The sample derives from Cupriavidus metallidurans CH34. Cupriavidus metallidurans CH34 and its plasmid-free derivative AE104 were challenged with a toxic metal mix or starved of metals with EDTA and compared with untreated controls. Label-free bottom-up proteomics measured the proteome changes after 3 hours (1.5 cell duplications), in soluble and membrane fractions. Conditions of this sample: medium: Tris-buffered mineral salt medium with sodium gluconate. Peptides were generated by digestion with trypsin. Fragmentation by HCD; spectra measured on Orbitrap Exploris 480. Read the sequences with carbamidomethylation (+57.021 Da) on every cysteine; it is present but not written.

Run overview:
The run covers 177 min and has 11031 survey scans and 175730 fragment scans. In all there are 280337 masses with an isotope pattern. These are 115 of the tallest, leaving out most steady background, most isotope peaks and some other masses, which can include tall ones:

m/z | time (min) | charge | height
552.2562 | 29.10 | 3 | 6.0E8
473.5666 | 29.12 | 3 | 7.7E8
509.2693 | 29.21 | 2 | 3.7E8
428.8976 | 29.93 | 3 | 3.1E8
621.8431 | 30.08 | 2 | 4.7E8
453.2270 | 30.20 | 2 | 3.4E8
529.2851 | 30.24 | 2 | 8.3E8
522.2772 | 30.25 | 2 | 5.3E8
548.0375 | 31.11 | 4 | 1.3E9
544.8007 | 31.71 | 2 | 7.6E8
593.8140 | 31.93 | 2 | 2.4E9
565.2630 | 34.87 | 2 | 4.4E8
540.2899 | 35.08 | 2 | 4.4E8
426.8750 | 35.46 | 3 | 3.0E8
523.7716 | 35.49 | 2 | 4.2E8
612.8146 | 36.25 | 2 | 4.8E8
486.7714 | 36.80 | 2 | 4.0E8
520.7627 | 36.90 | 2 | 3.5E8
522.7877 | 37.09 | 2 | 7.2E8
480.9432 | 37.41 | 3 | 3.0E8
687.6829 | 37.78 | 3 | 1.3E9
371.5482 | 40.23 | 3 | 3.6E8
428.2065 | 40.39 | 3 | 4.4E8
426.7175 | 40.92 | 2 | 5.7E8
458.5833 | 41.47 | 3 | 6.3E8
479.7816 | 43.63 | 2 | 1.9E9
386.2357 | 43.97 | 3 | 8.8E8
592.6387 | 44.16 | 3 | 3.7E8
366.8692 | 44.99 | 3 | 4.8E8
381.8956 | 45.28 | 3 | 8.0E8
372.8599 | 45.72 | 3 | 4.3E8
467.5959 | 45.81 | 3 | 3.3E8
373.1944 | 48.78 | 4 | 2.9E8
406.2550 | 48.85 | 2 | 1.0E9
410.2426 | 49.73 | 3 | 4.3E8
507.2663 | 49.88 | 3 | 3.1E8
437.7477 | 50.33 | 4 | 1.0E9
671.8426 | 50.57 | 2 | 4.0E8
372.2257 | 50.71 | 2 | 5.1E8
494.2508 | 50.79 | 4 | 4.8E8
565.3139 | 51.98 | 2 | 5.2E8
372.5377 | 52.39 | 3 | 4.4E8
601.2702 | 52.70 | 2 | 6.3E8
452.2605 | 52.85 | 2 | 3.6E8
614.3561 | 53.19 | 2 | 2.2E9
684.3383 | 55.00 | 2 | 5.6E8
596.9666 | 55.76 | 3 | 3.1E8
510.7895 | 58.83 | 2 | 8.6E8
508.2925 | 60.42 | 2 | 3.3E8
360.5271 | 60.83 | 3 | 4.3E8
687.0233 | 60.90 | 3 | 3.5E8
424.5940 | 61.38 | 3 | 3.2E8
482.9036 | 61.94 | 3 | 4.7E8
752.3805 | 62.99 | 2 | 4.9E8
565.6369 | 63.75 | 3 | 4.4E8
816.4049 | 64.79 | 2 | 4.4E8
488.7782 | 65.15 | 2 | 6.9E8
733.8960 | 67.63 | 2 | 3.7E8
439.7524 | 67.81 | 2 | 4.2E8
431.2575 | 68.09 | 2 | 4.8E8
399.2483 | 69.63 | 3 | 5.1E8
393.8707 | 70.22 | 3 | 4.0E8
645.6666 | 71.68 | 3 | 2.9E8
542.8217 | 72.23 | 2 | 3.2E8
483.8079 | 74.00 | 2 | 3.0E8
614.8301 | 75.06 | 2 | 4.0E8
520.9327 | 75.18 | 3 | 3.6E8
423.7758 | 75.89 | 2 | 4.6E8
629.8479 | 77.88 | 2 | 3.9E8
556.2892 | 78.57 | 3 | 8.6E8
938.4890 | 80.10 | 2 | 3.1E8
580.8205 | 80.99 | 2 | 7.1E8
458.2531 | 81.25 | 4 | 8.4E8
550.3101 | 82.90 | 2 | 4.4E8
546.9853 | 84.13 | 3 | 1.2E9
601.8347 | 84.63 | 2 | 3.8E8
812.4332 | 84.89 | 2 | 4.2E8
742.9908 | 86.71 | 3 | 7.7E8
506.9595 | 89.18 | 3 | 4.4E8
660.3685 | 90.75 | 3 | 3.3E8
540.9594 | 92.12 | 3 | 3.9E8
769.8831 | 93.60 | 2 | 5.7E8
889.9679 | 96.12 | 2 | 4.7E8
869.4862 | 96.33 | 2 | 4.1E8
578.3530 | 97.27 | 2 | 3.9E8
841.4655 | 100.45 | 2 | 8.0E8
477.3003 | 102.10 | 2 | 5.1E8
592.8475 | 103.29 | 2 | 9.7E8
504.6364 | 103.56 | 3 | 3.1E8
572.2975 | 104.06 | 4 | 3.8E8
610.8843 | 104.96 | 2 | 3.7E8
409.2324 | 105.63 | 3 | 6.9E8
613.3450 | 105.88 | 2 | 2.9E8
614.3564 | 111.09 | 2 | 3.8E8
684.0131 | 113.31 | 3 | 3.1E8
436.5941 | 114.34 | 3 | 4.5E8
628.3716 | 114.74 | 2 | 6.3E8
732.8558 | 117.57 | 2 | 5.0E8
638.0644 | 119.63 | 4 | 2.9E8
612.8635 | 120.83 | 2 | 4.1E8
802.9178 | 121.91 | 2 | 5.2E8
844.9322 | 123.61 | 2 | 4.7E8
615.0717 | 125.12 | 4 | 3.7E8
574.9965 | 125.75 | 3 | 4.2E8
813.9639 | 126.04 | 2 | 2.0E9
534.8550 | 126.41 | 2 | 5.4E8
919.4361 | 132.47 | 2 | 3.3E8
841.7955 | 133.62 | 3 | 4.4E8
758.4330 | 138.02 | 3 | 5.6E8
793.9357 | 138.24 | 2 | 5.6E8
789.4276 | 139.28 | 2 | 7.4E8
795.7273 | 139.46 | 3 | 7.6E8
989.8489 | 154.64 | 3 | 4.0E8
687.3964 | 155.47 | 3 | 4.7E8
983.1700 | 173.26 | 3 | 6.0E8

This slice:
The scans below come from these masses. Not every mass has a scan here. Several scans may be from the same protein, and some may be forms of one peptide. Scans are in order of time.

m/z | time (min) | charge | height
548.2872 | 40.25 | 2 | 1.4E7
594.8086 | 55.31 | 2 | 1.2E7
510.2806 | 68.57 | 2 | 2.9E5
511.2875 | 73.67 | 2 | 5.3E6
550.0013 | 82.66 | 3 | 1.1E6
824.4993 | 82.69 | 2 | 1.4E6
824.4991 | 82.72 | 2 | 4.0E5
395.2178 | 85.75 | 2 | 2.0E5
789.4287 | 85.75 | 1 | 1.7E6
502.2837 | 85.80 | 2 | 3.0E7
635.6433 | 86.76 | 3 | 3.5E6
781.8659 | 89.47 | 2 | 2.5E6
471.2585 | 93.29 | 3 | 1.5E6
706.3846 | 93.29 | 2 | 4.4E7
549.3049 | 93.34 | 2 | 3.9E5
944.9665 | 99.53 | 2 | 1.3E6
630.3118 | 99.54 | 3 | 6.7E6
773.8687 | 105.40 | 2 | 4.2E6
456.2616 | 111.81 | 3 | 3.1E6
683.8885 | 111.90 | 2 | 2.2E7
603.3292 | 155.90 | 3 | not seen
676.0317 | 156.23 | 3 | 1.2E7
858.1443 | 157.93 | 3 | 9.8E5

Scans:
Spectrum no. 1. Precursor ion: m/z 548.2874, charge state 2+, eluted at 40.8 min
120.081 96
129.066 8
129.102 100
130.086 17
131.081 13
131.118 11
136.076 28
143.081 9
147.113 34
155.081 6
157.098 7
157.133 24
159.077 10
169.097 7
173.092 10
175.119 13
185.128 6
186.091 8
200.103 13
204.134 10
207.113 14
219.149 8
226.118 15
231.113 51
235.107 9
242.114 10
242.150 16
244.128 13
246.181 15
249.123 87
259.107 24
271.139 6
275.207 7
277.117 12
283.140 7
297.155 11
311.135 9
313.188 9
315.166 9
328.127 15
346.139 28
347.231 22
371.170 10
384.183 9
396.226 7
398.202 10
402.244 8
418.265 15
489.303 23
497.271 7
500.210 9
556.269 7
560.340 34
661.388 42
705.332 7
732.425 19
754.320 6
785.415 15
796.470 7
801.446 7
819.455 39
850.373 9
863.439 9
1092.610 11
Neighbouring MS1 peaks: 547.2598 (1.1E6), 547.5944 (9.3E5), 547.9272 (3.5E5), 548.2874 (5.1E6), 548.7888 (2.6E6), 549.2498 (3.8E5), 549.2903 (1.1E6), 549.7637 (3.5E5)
Rank 1: EFSATAAATVK 0.99
Source protein: Phosphoglycerate kinase (pgk2, Q1LR39)
Fragment ions: 147.113 (y1), 246.181 (y2), 347.231 (y3), 418.265 (y4), 489.303 (y5), 560.340 (y6), 661.388 (y7), 732.425 (y8), 819.455 (y9), 277.117 (b2), 129.102 (y1-H2O), 130.086 (y1-NH3), 801.446 (y9-H2O), 259.107 (b2-H2O), 346.139 (b3-H2O), 249.123 (a2), 131.081 (int. SA-CO), 143.081 (int. AA), 155.081 (int. AT-H2O), 159.077 (int. SA), 173.092 (int. AT), 207.113 (int. FS-CO), 226.118 (int. ATA-H2O), 235.107 (int. FS), 244.128 (int. ATA), 315.166 (int. ATAA), 120.081 (Imm-F)

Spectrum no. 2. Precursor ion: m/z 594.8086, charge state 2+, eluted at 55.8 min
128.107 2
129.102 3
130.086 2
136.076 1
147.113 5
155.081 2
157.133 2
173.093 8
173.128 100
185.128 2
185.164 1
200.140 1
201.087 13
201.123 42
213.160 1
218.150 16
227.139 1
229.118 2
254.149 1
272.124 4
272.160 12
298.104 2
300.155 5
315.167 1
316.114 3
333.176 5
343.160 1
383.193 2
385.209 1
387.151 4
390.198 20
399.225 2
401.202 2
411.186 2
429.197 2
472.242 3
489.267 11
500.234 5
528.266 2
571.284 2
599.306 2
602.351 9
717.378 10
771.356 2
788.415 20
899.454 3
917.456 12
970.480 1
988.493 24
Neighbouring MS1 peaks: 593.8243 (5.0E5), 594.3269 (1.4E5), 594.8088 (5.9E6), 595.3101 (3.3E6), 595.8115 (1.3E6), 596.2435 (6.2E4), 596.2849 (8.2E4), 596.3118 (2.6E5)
Rank 1: SLAEADLVGDAK 0.99
Source protein: Phosphoglycerate kinase (pgk2, Q1LR39)
Fragment ions: 147.113 (y1), 218.150 (y2), 333.176 (y3), 390.198 (y4), 489.267 (y5), 602.351 (y6), 717.378 (y7), 788.415 (y8), 917.456 (y9), 988.493 (y10), 201.123 (b2), 272.160 (b3), 401.202 (b4), 472.242 (b5), 129.102 (y1-H2O), 130.086 (y1-NH3), 200.140 (y2-H2O), 315.167 (y3-H2O), 899.454 (y9-H2O), 970.480 (y10-H2O), 254.149 (b3-H2O), 383.193 (b4-H2O), 173.128 (a2), 157.133 (int. LA-CO), 173.093 (int. AE-CO), 185.128 (int. LA), 185.164 (int. LV-CO), 201.087 (int. AE), 213.160 (int. LV), 229.118 (int. DL), 272.124 (int. AEA), 298.104 (int. EAD-H2O), 300.155 (int. ADL), 316.114 (int. EAD), 343.160 (int. VGDA), 385.209 (int. LAEA), 387.151 (int. AEAD), 399.225 (int. ADLV), 429.197 (int. EADL)

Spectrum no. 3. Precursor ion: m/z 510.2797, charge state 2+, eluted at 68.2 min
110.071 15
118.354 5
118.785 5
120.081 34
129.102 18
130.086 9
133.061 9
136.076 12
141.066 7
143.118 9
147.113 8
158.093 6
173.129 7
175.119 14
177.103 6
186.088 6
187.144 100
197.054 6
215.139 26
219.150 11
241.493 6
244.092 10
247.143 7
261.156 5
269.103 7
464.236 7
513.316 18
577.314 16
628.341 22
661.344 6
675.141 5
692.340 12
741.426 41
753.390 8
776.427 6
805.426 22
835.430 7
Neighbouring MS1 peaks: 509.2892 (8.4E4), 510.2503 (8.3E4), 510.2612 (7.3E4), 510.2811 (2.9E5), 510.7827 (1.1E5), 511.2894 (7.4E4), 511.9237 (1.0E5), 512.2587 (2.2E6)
Rank 1: TIIDIM[+15.9949]AAR 0.99
Source protein: Phosphoglycerate kinase (pgk2, Q1LR39)
Fragment ions: 175.119 (y1), 577.314 (y5), 692.340 (y6), 805.426 (y7), 215.139 (b2), 158.093 (y1-NH3), 513.316 (y5-CH4SO), 628.341 (y6-CH4SO), 741.426 (y7-CH4SO), 187.144 (a2)

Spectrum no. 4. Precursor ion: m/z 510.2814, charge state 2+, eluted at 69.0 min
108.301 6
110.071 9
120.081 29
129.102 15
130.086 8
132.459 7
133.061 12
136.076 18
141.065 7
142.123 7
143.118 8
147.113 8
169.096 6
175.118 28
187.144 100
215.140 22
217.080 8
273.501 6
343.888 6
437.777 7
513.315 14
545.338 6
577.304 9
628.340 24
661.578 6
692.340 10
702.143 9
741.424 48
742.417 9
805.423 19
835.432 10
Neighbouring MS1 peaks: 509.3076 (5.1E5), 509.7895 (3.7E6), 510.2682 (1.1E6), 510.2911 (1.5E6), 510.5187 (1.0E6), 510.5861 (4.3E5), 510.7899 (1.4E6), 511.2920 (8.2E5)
The same precursor as scan 3. Recurring here: scan 3's b2, y1, y5, y6 and y7.
Rank 1: TIIDIM[+15.9949]AAR 0.99
Source protein: Phosphoglycerate kinase (pgk2, Q1LR39)
Fragment ions: 175.118 (y1), 577.304 (y5), 692.340 (y6), 805.423 (y7), 215.140 (b2), 513.315 (y5-CH4SO), 628.340 (y6-CH4SO), 741.424 (y7-CH4SO), 187.144 (a2)

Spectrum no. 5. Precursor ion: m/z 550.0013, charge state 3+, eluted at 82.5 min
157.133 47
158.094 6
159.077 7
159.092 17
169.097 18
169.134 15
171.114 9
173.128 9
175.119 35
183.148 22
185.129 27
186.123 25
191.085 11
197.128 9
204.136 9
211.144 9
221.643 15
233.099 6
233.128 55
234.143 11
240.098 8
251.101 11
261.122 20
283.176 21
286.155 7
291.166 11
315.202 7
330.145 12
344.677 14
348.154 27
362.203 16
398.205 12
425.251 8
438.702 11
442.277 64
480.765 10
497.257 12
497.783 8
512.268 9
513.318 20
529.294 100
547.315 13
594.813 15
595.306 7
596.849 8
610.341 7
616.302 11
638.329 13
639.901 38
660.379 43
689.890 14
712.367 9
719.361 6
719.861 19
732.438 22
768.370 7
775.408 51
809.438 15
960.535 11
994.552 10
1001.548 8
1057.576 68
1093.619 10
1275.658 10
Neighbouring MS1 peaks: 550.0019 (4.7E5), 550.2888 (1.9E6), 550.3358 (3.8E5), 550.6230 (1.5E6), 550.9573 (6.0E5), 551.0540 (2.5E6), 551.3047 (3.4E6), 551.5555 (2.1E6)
Rank 1: ALGQPARPLVAIVAGSK 0.90
Source protein: Phosphoglycerate kinase (pgk2, Q1LR39)
Fragment ions: 234.143 (y2), 291.166 (y3), 362.203 (y4), 639.901 (y13^2+), 732.438 (y15^2+), 185.129 (b2), 157.133 (a2)

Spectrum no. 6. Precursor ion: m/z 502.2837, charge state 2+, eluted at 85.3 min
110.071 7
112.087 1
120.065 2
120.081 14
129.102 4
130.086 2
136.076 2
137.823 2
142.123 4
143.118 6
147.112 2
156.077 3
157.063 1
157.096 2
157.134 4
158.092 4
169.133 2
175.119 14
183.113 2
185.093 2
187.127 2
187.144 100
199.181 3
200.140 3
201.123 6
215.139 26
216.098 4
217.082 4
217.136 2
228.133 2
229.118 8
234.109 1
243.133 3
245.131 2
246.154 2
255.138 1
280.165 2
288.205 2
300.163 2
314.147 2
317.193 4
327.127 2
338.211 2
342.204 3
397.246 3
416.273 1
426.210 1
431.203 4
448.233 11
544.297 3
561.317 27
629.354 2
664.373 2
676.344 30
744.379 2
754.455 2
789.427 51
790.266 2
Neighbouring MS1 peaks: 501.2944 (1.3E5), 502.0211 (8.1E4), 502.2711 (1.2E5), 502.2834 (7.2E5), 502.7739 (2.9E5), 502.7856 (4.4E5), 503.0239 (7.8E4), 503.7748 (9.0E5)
Against scan 3, the neutral mass is about 15.99 Da lighter. Shared peaks include scan 3's b2 and y1. Shifted by that mass: that scan's y5 to 561.317, y6 to 676.344, y7 to 789.427.
Rank 1: TIIDIMAAR 0.99
Source protein: Phosphoglycerate kinase (pgk2, Q1LR39)
Fragment ions: 175.119 (y1), 246.154 (y2), 317.193 (y3), 448.233 (y4), 561.317 (y5), 676.344 (y6), 789.427 (y7), 215.139 (b2), 158.092 (y1-NH3), 300.163 (y3-NH3), 431.203 (y4-NH3), 187.144 (a2), 201.123 (int. ID-CO), 217.136 (int. IM-CO), 229.118 (int. ID), 245.131 (int. IM), 342.204 (int. IID), 112.087 (Imm-R-NH3)

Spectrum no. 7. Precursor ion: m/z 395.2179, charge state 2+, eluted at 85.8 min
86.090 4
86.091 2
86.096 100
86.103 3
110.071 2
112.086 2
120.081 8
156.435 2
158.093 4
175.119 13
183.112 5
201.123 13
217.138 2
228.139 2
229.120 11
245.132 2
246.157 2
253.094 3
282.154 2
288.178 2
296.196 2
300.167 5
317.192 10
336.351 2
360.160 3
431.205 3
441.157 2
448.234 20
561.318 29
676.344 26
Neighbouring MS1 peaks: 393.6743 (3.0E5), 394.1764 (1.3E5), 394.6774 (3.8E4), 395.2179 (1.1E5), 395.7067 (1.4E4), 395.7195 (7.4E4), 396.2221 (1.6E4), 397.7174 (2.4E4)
Compared with scan 6, this peptide measures about 214.13 Da lighter. The peaks in common include that scan's y1, y2, y3, y4, y5 and y6.
Rank 1: IDIMAAR 0.99
Source protein: Phosphoglycerate kinase (pgk2, Q1LR39)
Fragment ions: 175.119 (y1), 246.157 (y2), 317.192 (y3), 448.234 (y4), 561.318 (y5), 676.344 (y6), 229.120 (b2), 158.093 (y1-NH3), 300.167 (y3-NH3), 431.205 (y4-NH3), 201.123 (a2), 217.138 (int. IM-CO), 245.132 (int. IM), 360.160 (int. DIM), 86.096 (Imm-L/I), 112.086 (Imm-R-NH3)

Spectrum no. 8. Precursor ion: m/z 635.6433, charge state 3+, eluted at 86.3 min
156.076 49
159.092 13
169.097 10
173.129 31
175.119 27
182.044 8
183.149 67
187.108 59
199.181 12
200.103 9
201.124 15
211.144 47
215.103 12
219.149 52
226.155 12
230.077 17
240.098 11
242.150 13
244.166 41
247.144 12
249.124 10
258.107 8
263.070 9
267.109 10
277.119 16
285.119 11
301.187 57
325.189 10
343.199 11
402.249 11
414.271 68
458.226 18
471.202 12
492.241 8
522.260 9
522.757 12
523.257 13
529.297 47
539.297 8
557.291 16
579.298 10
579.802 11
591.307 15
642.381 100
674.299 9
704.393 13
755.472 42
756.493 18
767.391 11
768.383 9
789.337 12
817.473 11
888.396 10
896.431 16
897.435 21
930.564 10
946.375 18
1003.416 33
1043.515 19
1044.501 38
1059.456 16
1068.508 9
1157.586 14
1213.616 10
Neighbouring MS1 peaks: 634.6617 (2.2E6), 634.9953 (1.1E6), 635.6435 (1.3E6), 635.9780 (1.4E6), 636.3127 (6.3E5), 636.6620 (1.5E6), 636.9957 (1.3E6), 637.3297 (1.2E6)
Rank 1: DVKDVTDDDM[+15.9949]ILDIGPK 0.99
Source protein: Phosphoglycerate kinase (pgk2, Q1LR39)
Fragment ions: 244.166 (y2), 301.187 (y3), 414.271 (y4), 529.297 (y5), 642.381 (y6), 755.472 (y7), 215.103 (b2), 343.199 (b3), 458.226 (b4), 557.291 (b5), 888.396 (b8), 1003.416 (b9), 226.155 (y2-H2O), 325.189 (b3-H2O), 187.108 (a2)

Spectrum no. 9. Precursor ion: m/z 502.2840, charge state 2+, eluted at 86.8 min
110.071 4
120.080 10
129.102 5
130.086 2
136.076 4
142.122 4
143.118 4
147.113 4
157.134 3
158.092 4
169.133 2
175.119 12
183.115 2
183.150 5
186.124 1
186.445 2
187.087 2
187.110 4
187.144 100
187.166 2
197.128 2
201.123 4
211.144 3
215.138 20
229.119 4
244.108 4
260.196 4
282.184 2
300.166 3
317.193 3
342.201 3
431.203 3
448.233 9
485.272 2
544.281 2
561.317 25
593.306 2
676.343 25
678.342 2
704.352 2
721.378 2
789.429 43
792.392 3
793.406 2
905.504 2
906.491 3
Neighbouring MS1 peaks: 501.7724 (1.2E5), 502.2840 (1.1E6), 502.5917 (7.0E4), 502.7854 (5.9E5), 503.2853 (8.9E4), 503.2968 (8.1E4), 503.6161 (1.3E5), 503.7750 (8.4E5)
The same precursor as scan 6, but 2 min later. Recurring here: that scan's b2, y1, y3, y4, y5, y6 and y7.
Rank 1: TIIDIMAAR 0.99
Source protein: Phosphoglycerate kinase (pgk2, Q1LR39)
Fragment ions: 175.119 (y1), 317.193 (y3), 448.233 (y4), 561.317 (y5), 676.343 (y6), 789.429 (y7), 215.138 (b2), 158.092 (y1-NH3), 300.166 (y3-NH3), 431.203 (y4-NH3), 197.128 (b2-H2O), 187.144 (a2), 201.123 (int. ID-CO), 229.119 (int. ID), 342.201 (int. IID)

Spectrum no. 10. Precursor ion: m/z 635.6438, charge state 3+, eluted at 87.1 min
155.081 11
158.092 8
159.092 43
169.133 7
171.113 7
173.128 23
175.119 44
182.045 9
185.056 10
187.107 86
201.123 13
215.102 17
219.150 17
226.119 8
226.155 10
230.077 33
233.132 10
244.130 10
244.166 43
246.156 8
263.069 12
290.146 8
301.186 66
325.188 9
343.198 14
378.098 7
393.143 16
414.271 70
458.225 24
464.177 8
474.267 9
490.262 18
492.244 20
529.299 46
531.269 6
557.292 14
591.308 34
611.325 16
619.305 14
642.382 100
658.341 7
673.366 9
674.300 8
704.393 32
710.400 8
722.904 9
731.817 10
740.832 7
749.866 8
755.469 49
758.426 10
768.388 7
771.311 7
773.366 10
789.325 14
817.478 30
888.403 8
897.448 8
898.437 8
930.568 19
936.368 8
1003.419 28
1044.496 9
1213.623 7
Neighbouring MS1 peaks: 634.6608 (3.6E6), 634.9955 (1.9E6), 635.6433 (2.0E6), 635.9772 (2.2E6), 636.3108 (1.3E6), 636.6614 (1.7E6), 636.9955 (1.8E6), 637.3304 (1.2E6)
Same precursor as scan 8. Recurring here: scan 8's b8, b9, y2, y3, y4, y5, y6 and y7.
Rank 1: DVKDVTDDDM[+15.9949]ILDIGPK 0.99
Source protein: Phosphoglycerate kinase (pgk2, Q1LR39)
Fragment ions: 244.166 (y2), 301.186 (y3), 414.271 (y4), 529.299 (y5), 642.382 (y6), 755.469 (y7), 215.102 (b2), 343.198 (b3), 458.225 (b4), 557.292 (b5), 658.341 (b6), 773.366 (b7), 888.403 (b8), 1003.419 (b9), 226.155 (y2-H2O), 325.188 (b3-H2O), 187.107 (a2), 155.081 (int. GP), 171.113 (int. IG), 173.128 (int. VT-CO), 201.123 (int. VT), 244.130 (int. KD), 263.069 (int. DM[+15.9949]), 378.098 (int. DDM[+15.9949])

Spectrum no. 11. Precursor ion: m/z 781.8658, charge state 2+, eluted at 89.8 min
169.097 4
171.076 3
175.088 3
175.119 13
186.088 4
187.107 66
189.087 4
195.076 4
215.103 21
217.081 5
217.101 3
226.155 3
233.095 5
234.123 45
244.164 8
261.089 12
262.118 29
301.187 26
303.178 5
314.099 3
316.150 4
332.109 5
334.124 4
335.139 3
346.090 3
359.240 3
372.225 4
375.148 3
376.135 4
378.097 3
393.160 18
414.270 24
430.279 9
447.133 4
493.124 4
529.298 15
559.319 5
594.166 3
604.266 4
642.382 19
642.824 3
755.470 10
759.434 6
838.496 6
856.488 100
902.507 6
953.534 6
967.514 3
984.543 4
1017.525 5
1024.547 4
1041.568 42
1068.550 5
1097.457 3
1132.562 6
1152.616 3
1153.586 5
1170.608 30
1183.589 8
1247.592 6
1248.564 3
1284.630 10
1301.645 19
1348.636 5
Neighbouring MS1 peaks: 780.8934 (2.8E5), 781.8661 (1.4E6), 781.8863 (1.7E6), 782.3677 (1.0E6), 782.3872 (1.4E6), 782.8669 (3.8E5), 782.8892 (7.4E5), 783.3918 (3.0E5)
Compared with scan 8, the neutral mass is about 342.19 Da lighter. Recurring here: that scan's b2, y2, y3, y4, y5, y6 and y7.
Rank 1: DVTDDDM[+15.9949]ILDIGPK 0.99
Source protein: Phosphoglycerate kinase (pgk2, Q1LR39)
Fragment ions: 244.164 (y2), 301.187 (y3), 414.270 (y4), 529.298 (y5), 642.382 (y6), 755.470 (y7), 902.507 (y8), 1017.525 (y9), 1132.562 (y10), 1247.592 (y11), 1348.636 (y12), 215.103 (b2), 316.150 (b3), 226.155 (y2-H2O), 953.534 (y9-CH4SO), 1068.550 (y10-CH4SO), 1183.589 (y11-CH4SO), 1284.630 (y12-CH4SO), 187.107 (a2), 314.099 (int. TDD-H2O), 332.109 (int. TDD), 346.090 (int. DDD), 378.097 (int. DDM[+15.9949]), 447.133 (int. TDDD), 493.124 (int. DDDM[+15.9949])
Looks chimeric with: NFMEGQPSIEAAIR/2 at m/z 781.89, with 175.119 (y1), 262.118 (b2), 359.240 (y3), 393.160 (b3), 430.279 (y4), 559.319 (y5), 759.434 (y7), 856.488 (y8), 984.543 (y9), 1041.568 (y10), 1170.608 (y11), 1301.645 (y12)

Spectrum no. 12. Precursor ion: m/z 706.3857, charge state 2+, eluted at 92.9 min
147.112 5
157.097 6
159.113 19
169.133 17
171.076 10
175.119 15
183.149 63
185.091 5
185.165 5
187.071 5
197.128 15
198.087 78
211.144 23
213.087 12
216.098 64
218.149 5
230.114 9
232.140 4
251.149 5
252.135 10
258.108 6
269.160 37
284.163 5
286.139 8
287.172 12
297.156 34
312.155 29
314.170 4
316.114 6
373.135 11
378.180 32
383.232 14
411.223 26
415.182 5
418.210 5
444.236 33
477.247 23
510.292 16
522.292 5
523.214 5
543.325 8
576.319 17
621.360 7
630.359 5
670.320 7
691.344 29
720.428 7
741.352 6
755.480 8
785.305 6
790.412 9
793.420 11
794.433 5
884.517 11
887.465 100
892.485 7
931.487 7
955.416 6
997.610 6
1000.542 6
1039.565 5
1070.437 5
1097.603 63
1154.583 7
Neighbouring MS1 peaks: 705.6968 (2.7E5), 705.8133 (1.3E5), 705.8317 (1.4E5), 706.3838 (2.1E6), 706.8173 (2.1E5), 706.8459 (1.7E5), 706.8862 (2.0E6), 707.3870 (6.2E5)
Rank 1: GASVPIPVDVVCAK 0.99
Source protein: Phosphoglycerate kinase (pgk2, Q1LR39)
Fragment ions: 147.112 (y1), 218.149 (y2), 378.180 (y3), 477.247 (y4), 576.319 (y5), 691.344 (y6), 790.412 (y7), 887.465 (y8), 444.236 (y8^2+), 1000.542 (y9), 1097.603 (y10), 216.098 (b3), 198.087 (b3-H2O), 297.156 (b4-H2O), 169.133 (int. VP-CO), 183.149 (int. PI-CO), 197.128 (int. VP), 211.144 (int. PI), 284.163 (int. SVP), 312.155 (int. PVD), 314.170 (int. VDV), 411.223 (int. PVDV), 510.292 (int. PVDVV), 522.292 (int. PIPVD), 621.360 (int. PIPVDV), 670.320 (int. PVDVVC)

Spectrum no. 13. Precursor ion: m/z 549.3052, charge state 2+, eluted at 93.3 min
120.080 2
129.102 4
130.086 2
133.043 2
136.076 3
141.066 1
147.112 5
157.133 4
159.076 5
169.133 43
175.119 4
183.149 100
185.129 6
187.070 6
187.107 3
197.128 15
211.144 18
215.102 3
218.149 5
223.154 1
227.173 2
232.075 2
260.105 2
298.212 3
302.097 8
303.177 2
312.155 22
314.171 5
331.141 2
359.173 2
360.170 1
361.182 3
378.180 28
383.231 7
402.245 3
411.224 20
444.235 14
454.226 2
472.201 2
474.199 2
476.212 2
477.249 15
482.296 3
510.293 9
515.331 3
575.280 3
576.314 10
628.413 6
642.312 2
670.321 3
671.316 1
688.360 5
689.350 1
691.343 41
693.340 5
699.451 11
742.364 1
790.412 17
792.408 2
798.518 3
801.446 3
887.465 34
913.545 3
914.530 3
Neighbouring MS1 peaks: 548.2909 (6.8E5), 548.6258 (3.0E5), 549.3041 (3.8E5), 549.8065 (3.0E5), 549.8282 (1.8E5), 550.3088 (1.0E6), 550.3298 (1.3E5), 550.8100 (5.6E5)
Relative to scan 12, this peptide measures about 314.16 Da lighter. Recurring here: scan 12's y2, y3, y4, y5, y6, y7, y8 and y8^2+.
Rank 1: PIPVDVVCAK 0.99
Source protein: Phosphoglycerate kinase (pgk2, Q1LR39)
Fragment ions: 147.112 (y1), 218.149 (y2), 378.180 (y3), 477.249 (y4), 576.314 (y5), 691.343 (y6), 790.412 (y7), 887.465 (y8), 444.235 (y8^2+), 211.144 (b2), 129.102 (y1-H2O), 130.086 (y1-NH3), 360.170 (y3-H2O), 183.149 (a2), 169.133 (int. PV-CO), 187.107 (int. VD-CO), 197.128 (int. PV), 215.102 (int. VD), 232.075 (int. CA), 260.105 (int. VC), 312.155 (int. PVD), 314.171 (int. VDV), 331.141 (int. VCA), 359.173 (int. VVC), 411.224 (int. PVDV), 474.199 (int. DVVC), 510.293 (int. PVDVV), 670.321 (int. PVDVVC), 133.043 (Imm-C(cam))

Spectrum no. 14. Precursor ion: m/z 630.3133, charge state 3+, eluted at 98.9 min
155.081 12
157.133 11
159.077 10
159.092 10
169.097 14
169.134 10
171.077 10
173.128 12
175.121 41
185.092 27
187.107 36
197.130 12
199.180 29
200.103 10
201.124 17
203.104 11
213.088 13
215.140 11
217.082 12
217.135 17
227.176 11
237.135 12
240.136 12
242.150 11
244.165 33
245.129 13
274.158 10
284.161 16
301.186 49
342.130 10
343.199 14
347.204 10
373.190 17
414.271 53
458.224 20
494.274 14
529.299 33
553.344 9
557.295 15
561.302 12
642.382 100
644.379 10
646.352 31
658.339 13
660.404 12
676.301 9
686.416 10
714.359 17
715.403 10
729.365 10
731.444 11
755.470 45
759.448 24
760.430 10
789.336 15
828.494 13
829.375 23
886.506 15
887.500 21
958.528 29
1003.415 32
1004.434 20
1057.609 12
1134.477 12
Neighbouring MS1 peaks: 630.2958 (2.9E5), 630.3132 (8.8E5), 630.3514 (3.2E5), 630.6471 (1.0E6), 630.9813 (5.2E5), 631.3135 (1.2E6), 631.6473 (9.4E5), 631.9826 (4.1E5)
Compared with scan 8, this peptide measures about 15.99 Da lighter. The peaks in common include scan 8's b5, b9, y2, y3, y4, y5, y6 and y7.
Rank 1: DVKDVTDDDMILDIGPK 0.99
Source protein: Phosphoglycerate kinase (pgk2, Q1LR39)
Fragment ions: 244.165 (y2), 301.186 (y3), 414.271 (y4), 529.299 (y5), 642.382 (y6), 755.470 (y7), 886.506 (y8), 343.199 (b3), 458.224 (b4), 557.295 (b5), 658.339 (b6), 1003.415 (b9), 1134.477 (b10), 284.161 (y3-NH3), 187.107 (a2), 155.081 (int. GP), 173.128 (int. VT-CO), 199.180 (int. IL-CO), 201.124 (int. VT), 217.082 (int. TD), 217.135 (int. MI-CO), 227.176 (int. IL), 245.129 (int. MI)

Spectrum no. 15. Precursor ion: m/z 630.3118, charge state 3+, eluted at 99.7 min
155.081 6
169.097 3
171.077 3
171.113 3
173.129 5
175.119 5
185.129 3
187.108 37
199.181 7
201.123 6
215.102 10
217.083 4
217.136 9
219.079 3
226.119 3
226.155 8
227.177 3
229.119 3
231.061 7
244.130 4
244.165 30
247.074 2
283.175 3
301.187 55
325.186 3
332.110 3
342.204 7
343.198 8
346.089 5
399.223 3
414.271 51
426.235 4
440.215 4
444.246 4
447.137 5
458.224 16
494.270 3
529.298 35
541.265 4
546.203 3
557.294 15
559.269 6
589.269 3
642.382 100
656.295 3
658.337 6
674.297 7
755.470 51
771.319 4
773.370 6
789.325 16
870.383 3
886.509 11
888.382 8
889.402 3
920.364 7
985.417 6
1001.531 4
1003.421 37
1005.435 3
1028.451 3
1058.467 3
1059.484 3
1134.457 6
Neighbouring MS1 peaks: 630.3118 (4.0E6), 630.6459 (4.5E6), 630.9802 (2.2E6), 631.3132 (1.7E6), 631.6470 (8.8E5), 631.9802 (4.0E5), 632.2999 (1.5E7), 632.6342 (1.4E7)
The same precursor as scan 14. The peaks in common include that scan's b10, y2, y3, y4, y5, y6, y7 and y8.
Rank 1: DVKDVTDDDMILDIGPK 0.99
Source protein: Phosphoglycerate kinase (pgk2, Q1LR39)
Fragment ions: 244.165 (y2), 301.187 (y3), 414.271 (y4), 529.298 (y5), 642.382 (y6), 755.470 (y7), 886.509 (y8), 1001.531 (y9), 215.102 (b2), 343.198 (b3), 458.224 (b4), 557.294 (b5), 658.337 (b6), 773.370 (b7), 888.382 (b8), 1003.421 (b9), 1134.457 (b10), 226.155 (y2-H2O), 283.175 (y3-H2O), 325.186 (b3-H2O), 440.215 (b4-H2O), 870.383 (b8-H2O), 985.417 (b9-H2O), 187.108 (a2), 155.081 (int. GP), 171.113 (int. IG), 173.129 (int. VT-CO), 199.181 (int. IL-CO), 201.123 (int. VT), 217.083 (int. TD), 219.079 (int. DM-CO), 227.177 (int. IL), 229.119 (int. LD), 231.061 (int. DD), 244.130 (int. KD), 247.074 (int. DM), 332.110 (int. TDD), 342.204 (int. ILD), 346.089 (int. DDD), 399.223 (int. LDIG), 444.246 (int. KDVT), 447.137 (int. TDDD)

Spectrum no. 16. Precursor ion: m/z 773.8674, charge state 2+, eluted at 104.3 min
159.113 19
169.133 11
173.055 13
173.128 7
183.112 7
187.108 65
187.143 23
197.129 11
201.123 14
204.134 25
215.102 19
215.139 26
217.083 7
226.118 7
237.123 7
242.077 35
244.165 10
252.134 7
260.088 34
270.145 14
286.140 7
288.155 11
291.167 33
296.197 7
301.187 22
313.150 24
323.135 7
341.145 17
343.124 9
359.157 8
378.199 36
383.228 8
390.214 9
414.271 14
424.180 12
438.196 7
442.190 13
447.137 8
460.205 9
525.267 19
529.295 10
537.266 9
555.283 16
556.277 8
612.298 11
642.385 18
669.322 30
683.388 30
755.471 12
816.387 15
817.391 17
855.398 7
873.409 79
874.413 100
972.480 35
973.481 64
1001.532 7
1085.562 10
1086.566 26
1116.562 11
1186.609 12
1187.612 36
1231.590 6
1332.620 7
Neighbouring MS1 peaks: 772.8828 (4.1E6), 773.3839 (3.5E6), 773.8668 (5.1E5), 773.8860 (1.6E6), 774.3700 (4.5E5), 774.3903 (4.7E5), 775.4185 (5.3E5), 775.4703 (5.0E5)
Against scan 11, this peptide measures about 16.00 Da lighter. Recurring here: that scan's b2, y2, y3, y4, y5, y6 and y7. Shifted by that mass: scan 11's y9 to 1001.532, y10 to 1116.562, y11 to 1231.590, y12 to 1332.620.
Rank 1: DVTDDDMILDIGPK 0.99
Source protein: Phosphoglycerate kinase (pgk2, Q1LR39)
Fragment ions: 244.165 (y2), 301.187 (y3), 414.271 (y4), 529.295 (y5), 642.385 (y6), 755.471 (y7), 1001.532 (y9), 1116.562 (y10), 1231.590 (y11), 1332.620 (y12), 215.102 (b2), 187.108 (a2), 288.155 (a3)
Looks chimeric with: GDSVTLVGFGSFSSGK/2 at m/z 772.88, with 173.055 (b2), 204.134 (y2), 260.088 (b3), 291.167 (y3), 359.157 (b4), 378.199 (y4), 460.205 (b5), 525.267 (y5), 612.298 (y6), 669.322 (y7), 816.387 (y8), 873.409 (y9), 972.480 (y10), 1085.562 (y11), 1186.609 (y12)

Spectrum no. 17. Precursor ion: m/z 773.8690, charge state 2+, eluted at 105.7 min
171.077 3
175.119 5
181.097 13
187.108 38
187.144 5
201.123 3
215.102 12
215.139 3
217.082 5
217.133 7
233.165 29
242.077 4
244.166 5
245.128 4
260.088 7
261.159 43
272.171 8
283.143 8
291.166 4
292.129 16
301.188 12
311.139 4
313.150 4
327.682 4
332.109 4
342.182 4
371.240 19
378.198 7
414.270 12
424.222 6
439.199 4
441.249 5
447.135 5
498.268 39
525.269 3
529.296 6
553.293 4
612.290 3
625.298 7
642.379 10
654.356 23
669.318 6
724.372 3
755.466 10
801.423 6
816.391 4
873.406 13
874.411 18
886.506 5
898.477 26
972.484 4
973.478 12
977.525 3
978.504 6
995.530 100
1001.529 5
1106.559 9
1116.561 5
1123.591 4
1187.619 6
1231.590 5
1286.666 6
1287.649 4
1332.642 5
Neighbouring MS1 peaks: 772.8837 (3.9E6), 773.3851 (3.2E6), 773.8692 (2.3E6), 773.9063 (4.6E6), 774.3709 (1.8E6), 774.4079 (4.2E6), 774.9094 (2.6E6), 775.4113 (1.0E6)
Same precursor as scan 16. Shared peaks include that scan's y4, y5, y6, y7, y9, y10, y11 and y12.
Rank 1: DVTDDDMILDIGPK 0.99
Source protein: Phosphoglycerate kinase (pgk2, Q1LR39)
Fragment ions: 244.166 (y2), 301.188 (y3), 414.270 (y4), 529.296 (y5), 642.379 (y6), 755.466 (y7), 886.506 (y8), 1001.529 (y9), 1116.561 (y10), 1231.590 (y11), 1332.642 (y12), 215.102 (b2), 187.108 (a2)
Looks chimeric with: GDSVTLVGFGSFSSGK/2 at m/z 772.88, with 260.088 (b3), 291.166 (y3), 378.198 (y4), 525.269 (y5), 669.318 (y7), 816.391 (y8), 873.406 (y9), 972.484 (y10)

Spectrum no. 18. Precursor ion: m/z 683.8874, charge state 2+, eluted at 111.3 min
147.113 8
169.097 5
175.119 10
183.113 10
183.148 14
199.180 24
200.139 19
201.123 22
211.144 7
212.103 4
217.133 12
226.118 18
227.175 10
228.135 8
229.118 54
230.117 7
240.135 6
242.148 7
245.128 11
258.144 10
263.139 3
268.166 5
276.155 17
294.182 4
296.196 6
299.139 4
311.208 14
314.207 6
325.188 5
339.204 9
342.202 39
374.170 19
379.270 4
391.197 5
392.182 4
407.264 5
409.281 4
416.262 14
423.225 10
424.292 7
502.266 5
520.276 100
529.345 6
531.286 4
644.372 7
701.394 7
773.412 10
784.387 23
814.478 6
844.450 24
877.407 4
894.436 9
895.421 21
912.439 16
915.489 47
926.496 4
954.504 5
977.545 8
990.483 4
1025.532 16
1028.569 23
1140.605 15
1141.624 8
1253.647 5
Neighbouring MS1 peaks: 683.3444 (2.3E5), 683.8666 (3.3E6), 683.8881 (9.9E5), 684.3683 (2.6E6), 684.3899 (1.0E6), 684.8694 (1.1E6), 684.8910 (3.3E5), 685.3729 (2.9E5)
Rank 1: AGPLLAAEIDALGR 0.99
Source protein: Phosphoglycerate kinase (pgk2, Q1LR39)
Fragment ions: 175.119 (y1), 416.262 (y4), 531.286 (y5), 644.372 (y6), 773.412 (y7), 844.450 (y8), 915.489 (y9), 1028.569 (y10), 226.118 (b3), 339.204 (b4), 311.208 (a4), 242.148 (int. ALG), 268.166 (int. GPL)

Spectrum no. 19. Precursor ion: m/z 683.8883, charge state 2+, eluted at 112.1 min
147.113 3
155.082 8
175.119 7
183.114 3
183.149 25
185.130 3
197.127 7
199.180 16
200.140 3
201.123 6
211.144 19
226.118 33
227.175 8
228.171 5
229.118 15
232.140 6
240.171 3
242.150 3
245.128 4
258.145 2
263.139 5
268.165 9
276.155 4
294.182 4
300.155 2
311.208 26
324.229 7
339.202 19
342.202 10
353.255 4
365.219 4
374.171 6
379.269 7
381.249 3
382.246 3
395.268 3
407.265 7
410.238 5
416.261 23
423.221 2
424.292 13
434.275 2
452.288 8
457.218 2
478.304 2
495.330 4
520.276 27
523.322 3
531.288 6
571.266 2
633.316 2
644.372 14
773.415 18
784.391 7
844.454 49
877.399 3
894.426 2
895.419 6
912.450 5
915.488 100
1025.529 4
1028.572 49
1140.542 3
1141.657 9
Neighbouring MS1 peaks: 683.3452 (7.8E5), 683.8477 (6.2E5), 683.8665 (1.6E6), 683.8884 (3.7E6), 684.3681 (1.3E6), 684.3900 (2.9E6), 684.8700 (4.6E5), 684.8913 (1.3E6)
The same precursor as scan 18. Recurring here: scan 18's y1, y4, y5, y6, y7, y8, y9 and y10.
Rank 1: AGPLLAAEIDALGR 0.99
Source protein: Phosphoglycerate kinase (pgk2, Q1LR39)
Fragment ions: 175.119 (y1), 232.140 (y2), 416.261 (y4), 531.288 (y5), 644.372 (y6), 773.415 (y7), 844.454 (y8), 915.488 (y9), 1028.572 (y10), 1141.657 (y11), 226.118 (b3), 339.202 (b4), 452.288 (b5), 523.322 (b6), 434.275 (b5-H2O), 311.208 (a4), 424.292 (a5), 495.330 (a6), 155.082 (int. GP), 183.149 (int. PL-CO), 185.130 (int. LA), 199.180 (int. LL-CO), 201.123 (int. ID-CO), 211.144 (int. PL), 227.175 (int. LL), 229.118 (int. ID), 242.150 (int. ALG), 268.165 (int. GPL), 300.155 (int. IDA), 324.229 (int. PLL), 381.249 (int. GPLL), 395.268 (int. PLLA)

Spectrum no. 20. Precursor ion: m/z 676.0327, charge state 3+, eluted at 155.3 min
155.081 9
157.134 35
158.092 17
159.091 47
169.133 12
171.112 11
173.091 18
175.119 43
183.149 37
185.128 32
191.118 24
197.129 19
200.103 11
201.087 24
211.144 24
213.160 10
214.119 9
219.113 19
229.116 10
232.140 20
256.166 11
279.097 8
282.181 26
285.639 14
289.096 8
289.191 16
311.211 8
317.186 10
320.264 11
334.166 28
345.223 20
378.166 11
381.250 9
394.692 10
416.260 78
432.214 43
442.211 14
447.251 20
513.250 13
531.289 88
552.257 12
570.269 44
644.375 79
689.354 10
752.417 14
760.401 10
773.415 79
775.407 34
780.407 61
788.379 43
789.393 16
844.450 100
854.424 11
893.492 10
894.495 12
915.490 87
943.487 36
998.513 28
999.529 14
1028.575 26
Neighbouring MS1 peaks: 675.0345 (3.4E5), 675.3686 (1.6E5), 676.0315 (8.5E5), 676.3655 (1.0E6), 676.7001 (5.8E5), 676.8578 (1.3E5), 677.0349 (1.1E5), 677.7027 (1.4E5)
Compared with scan 19, the neutral mass is about 659.31 Da heavier. Recurring here: that scan's y2, y4, y5, y6, y7, y8, y9 and y10. Moved by the same mass: scan 19's b4 to 998.513 (b10 here).
Rank 1: FAPIACAGPLLAAEIDALGR 0.99
Source protein: Phosphoglycerate kinase (pgk2, Q1LR39)
Fragment ions: 175.119 (y1), 232.140 (y2), 345.223 (y3), 416.260 (y4), 531.289 (y5), 644.375 (y6), 773.415 (y7), 844.450 (y8), 915.490 (y9), 1028.575 (y10), 219.113 (b2), 788.379 (b8), 998.513 (b10), 158.092 (y1-NH3), 191.118 (a2), 155.081 (int. GP), 157.134 (int. IA-CO), 171.112 (int. LG), 173.091 (int. AE-CO), 183.149 (int. PI-CO), 185.128 (int. IA), 201.087 (int. AE), 211.144 (int. PI), 229.116 (int. ID), 256.166 (int. LAA), 282.181 (int. API), 289.096 (int. CAG), 381.250 (int. GPLL), 442.211 (int. PIAC), 513.250 (int. PIACA), 570.269 (int. PIACAG)

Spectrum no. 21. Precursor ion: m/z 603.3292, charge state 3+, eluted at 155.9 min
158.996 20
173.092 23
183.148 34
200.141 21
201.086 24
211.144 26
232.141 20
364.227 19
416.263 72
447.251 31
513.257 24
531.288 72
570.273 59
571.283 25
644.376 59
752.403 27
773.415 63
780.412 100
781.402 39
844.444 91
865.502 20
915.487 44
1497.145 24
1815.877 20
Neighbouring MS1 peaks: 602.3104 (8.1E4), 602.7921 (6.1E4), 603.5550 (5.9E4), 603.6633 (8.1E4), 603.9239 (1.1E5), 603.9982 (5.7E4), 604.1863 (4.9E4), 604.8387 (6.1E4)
Relative to scan 20, the neutral mass is about 218.11 Da lighter. The peaks in common include that scan's y2, y4, y5, y6, y7, y8 and y9. Shifted by that mass: that scan's b8 to 570.273 (b6 here), b10 to 780.412 (b8 here).
Rank 1: PIACAGPLLAAEIDALGR 0.99
Source protein: Phosphoglycerate kinase (pgk2, Q1LR39)
Fragment ions: 232.141 (y2), 416.263 (y4), 531.288 (y5), 644.376 (y6), 773.415 (y7), 844.444 (y8), 915.487 (y9), 211.144 (b2), 513.257 (b5), 570.273 (b6), 780.412 (b8), 183.148 (a2), 173.092 (int. AE-CO), 201.086 (int. AE)

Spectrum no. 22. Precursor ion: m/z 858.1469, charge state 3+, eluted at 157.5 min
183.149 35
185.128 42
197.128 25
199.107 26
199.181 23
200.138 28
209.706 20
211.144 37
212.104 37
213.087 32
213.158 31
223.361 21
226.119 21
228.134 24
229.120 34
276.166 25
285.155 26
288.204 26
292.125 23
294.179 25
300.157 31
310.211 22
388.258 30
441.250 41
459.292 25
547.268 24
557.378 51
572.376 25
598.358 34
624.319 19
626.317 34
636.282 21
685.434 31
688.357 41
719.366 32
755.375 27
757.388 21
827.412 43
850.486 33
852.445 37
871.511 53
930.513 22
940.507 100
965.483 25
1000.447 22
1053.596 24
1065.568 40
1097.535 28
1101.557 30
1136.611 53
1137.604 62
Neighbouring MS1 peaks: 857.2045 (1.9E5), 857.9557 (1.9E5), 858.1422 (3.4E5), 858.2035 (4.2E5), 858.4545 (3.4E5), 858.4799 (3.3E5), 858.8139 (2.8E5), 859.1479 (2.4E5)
Rank 1: ALADKVDNLIVGGGIANTFMLAAGLK 0.90
Source protein: Phosphoglycerate kinase (pgk2, Q1LR39)
Fragment ions: 388.258 (y4), 459.292 (y5), 572.376 (y6), 850.486 (y8), 1065.568 (y10), 1136.611 (y11), 930.513 (y19^2+), 185.128 (b2), 598.358 (b6), 827.412 (b8), 940.507 (b9), 1053.596 (b10), 228.134 (int. GGI), 285.155 (int. GGGI), 300.157 (int. LAD), 1137.604 (y11 iso1)

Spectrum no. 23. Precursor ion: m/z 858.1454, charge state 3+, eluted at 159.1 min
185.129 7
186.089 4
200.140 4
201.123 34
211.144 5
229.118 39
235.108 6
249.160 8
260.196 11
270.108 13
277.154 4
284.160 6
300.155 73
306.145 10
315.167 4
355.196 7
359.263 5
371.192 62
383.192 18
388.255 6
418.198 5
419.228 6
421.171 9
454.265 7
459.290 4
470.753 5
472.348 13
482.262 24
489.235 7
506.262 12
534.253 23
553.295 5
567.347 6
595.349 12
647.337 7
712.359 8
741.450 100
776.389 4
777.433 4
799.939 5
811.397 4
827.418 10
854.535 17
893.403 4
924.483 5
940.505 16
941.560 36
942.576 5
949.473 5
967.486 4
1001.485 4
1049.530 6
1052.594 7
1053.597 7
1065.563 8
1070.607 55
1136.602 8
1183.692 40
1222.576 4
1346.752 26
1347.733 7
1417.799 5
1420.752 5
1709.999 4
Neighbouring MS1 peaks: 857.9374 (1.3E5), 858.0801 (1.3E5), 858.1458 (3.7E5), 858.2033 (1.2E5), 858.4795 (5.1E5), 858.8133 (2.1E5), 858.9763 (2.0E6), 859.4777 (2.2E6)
Same precursor as scan 22, but 2 min later. The peaks in common include that scan's b2, b8, b9, b10, y4, y5, y10 and y11.
Rank 1: ALADKVDNLIVGGGIANTFMLAAGLK 0.90
Source protein: Phosphoglycerate kinase (pgk2, Q1LR39)
Fragment ions: 260.196 (y2), 388.255 (y4), 459.290 (y5), 1065.563 (y10), 1136.602 (y11), 1420.752 (y15), 185.129 (b2), 371.192 (b4), 827.418 (b8), 940.505 (b9), 470.753 (b9^2+), 1053.597 (b10), 482.262 (b5-NH3)
Looks chimeric with: DIAAYIESLPGDLVLK/2 at m/z 858.98, with 229.118 (b2), 300.155 (b3), 359.263 (y3), 472.348 (y4), 534.253 (b5), 647.337 (b6), 741.450 (y7), 854.535 (y8), 941.560 (y9), 1070.607 (y10), 1183.692 (y11), 1346.752 (y12)

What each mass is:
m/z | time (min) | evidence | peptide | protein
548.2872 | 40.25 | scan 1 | EFSATAAATVK | pgk2
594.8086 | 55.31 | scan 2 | SLAEADLVGDAK | pgk2
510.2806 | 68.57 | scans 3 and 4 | TIIDIM[+15.9949]AAR | pgk2
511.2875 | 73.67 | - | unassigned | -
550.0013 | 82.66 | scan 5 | ALGQPARPLVAIVAGSK | pgk2
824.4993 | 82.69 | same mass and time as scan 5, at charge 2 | ALGQPARPLVAIVAGSK | pgk2
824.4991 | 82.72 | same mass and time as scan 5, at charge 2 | ALGQPARPLVAIVAGSK | pgk2
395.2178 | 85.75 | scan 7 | IDIMAAR | pgk2
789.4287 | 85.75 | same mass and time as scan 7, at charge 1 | IDIMAAR | pgk2
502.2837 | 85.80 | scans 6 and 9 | TIIDIMAAR | pgk2
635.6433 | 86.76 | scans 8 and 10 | DVKDVTDDDM[+15.9949]ILDIGPK | pgk2
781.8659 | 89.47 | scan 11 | DVTDDDM[+15.9949]ILDIGPK | pgk2
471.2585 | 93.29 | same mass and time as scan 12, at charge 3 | GASVPIPVDVVCAK | pgk2
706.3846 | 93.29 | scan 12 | GASVPIPVDVVCAK | pgk2
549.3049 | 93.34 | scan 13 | PIPVDVVCAK | pgk2
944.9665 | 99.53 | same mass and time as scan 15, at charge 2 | DVKDVTDDDMILDIGPK | pgk2
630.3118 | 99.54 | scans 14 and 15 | DVKDVTDDDMILDIGPK | pgk2
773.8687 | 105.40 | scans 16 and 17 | DVTDDDMILDIGPK | pgk2
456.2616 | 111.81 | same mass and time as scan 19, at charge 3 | AGPLLAAEIDALGR | pgk2
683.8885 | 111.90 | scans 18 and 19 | AGPLLAAEIDALGR | pgk2
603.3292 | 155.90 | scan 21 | PIACAGPLLAAEIDALGR | pgk2
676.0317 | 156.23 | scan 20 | FAPIACAGPLLAAEIDALGR | pgk2
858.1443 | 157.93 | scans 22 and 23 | ALADKVDNLIVGGGIANTFMLAAGLK | pgk2

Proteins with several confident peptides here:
- Scans 1, 2, 3, 4, 5, 6, 7, 8, 9, 10, 11, 12, 13, 14, 15, 16, 17, 18, 19, 20, 21, 22 and 23: 13 peptides of Phosphoglycerate kinase (pgk2, Q1LR39). These scans cover residues 183-219, 229-254 and 258-320 of its 418 residues.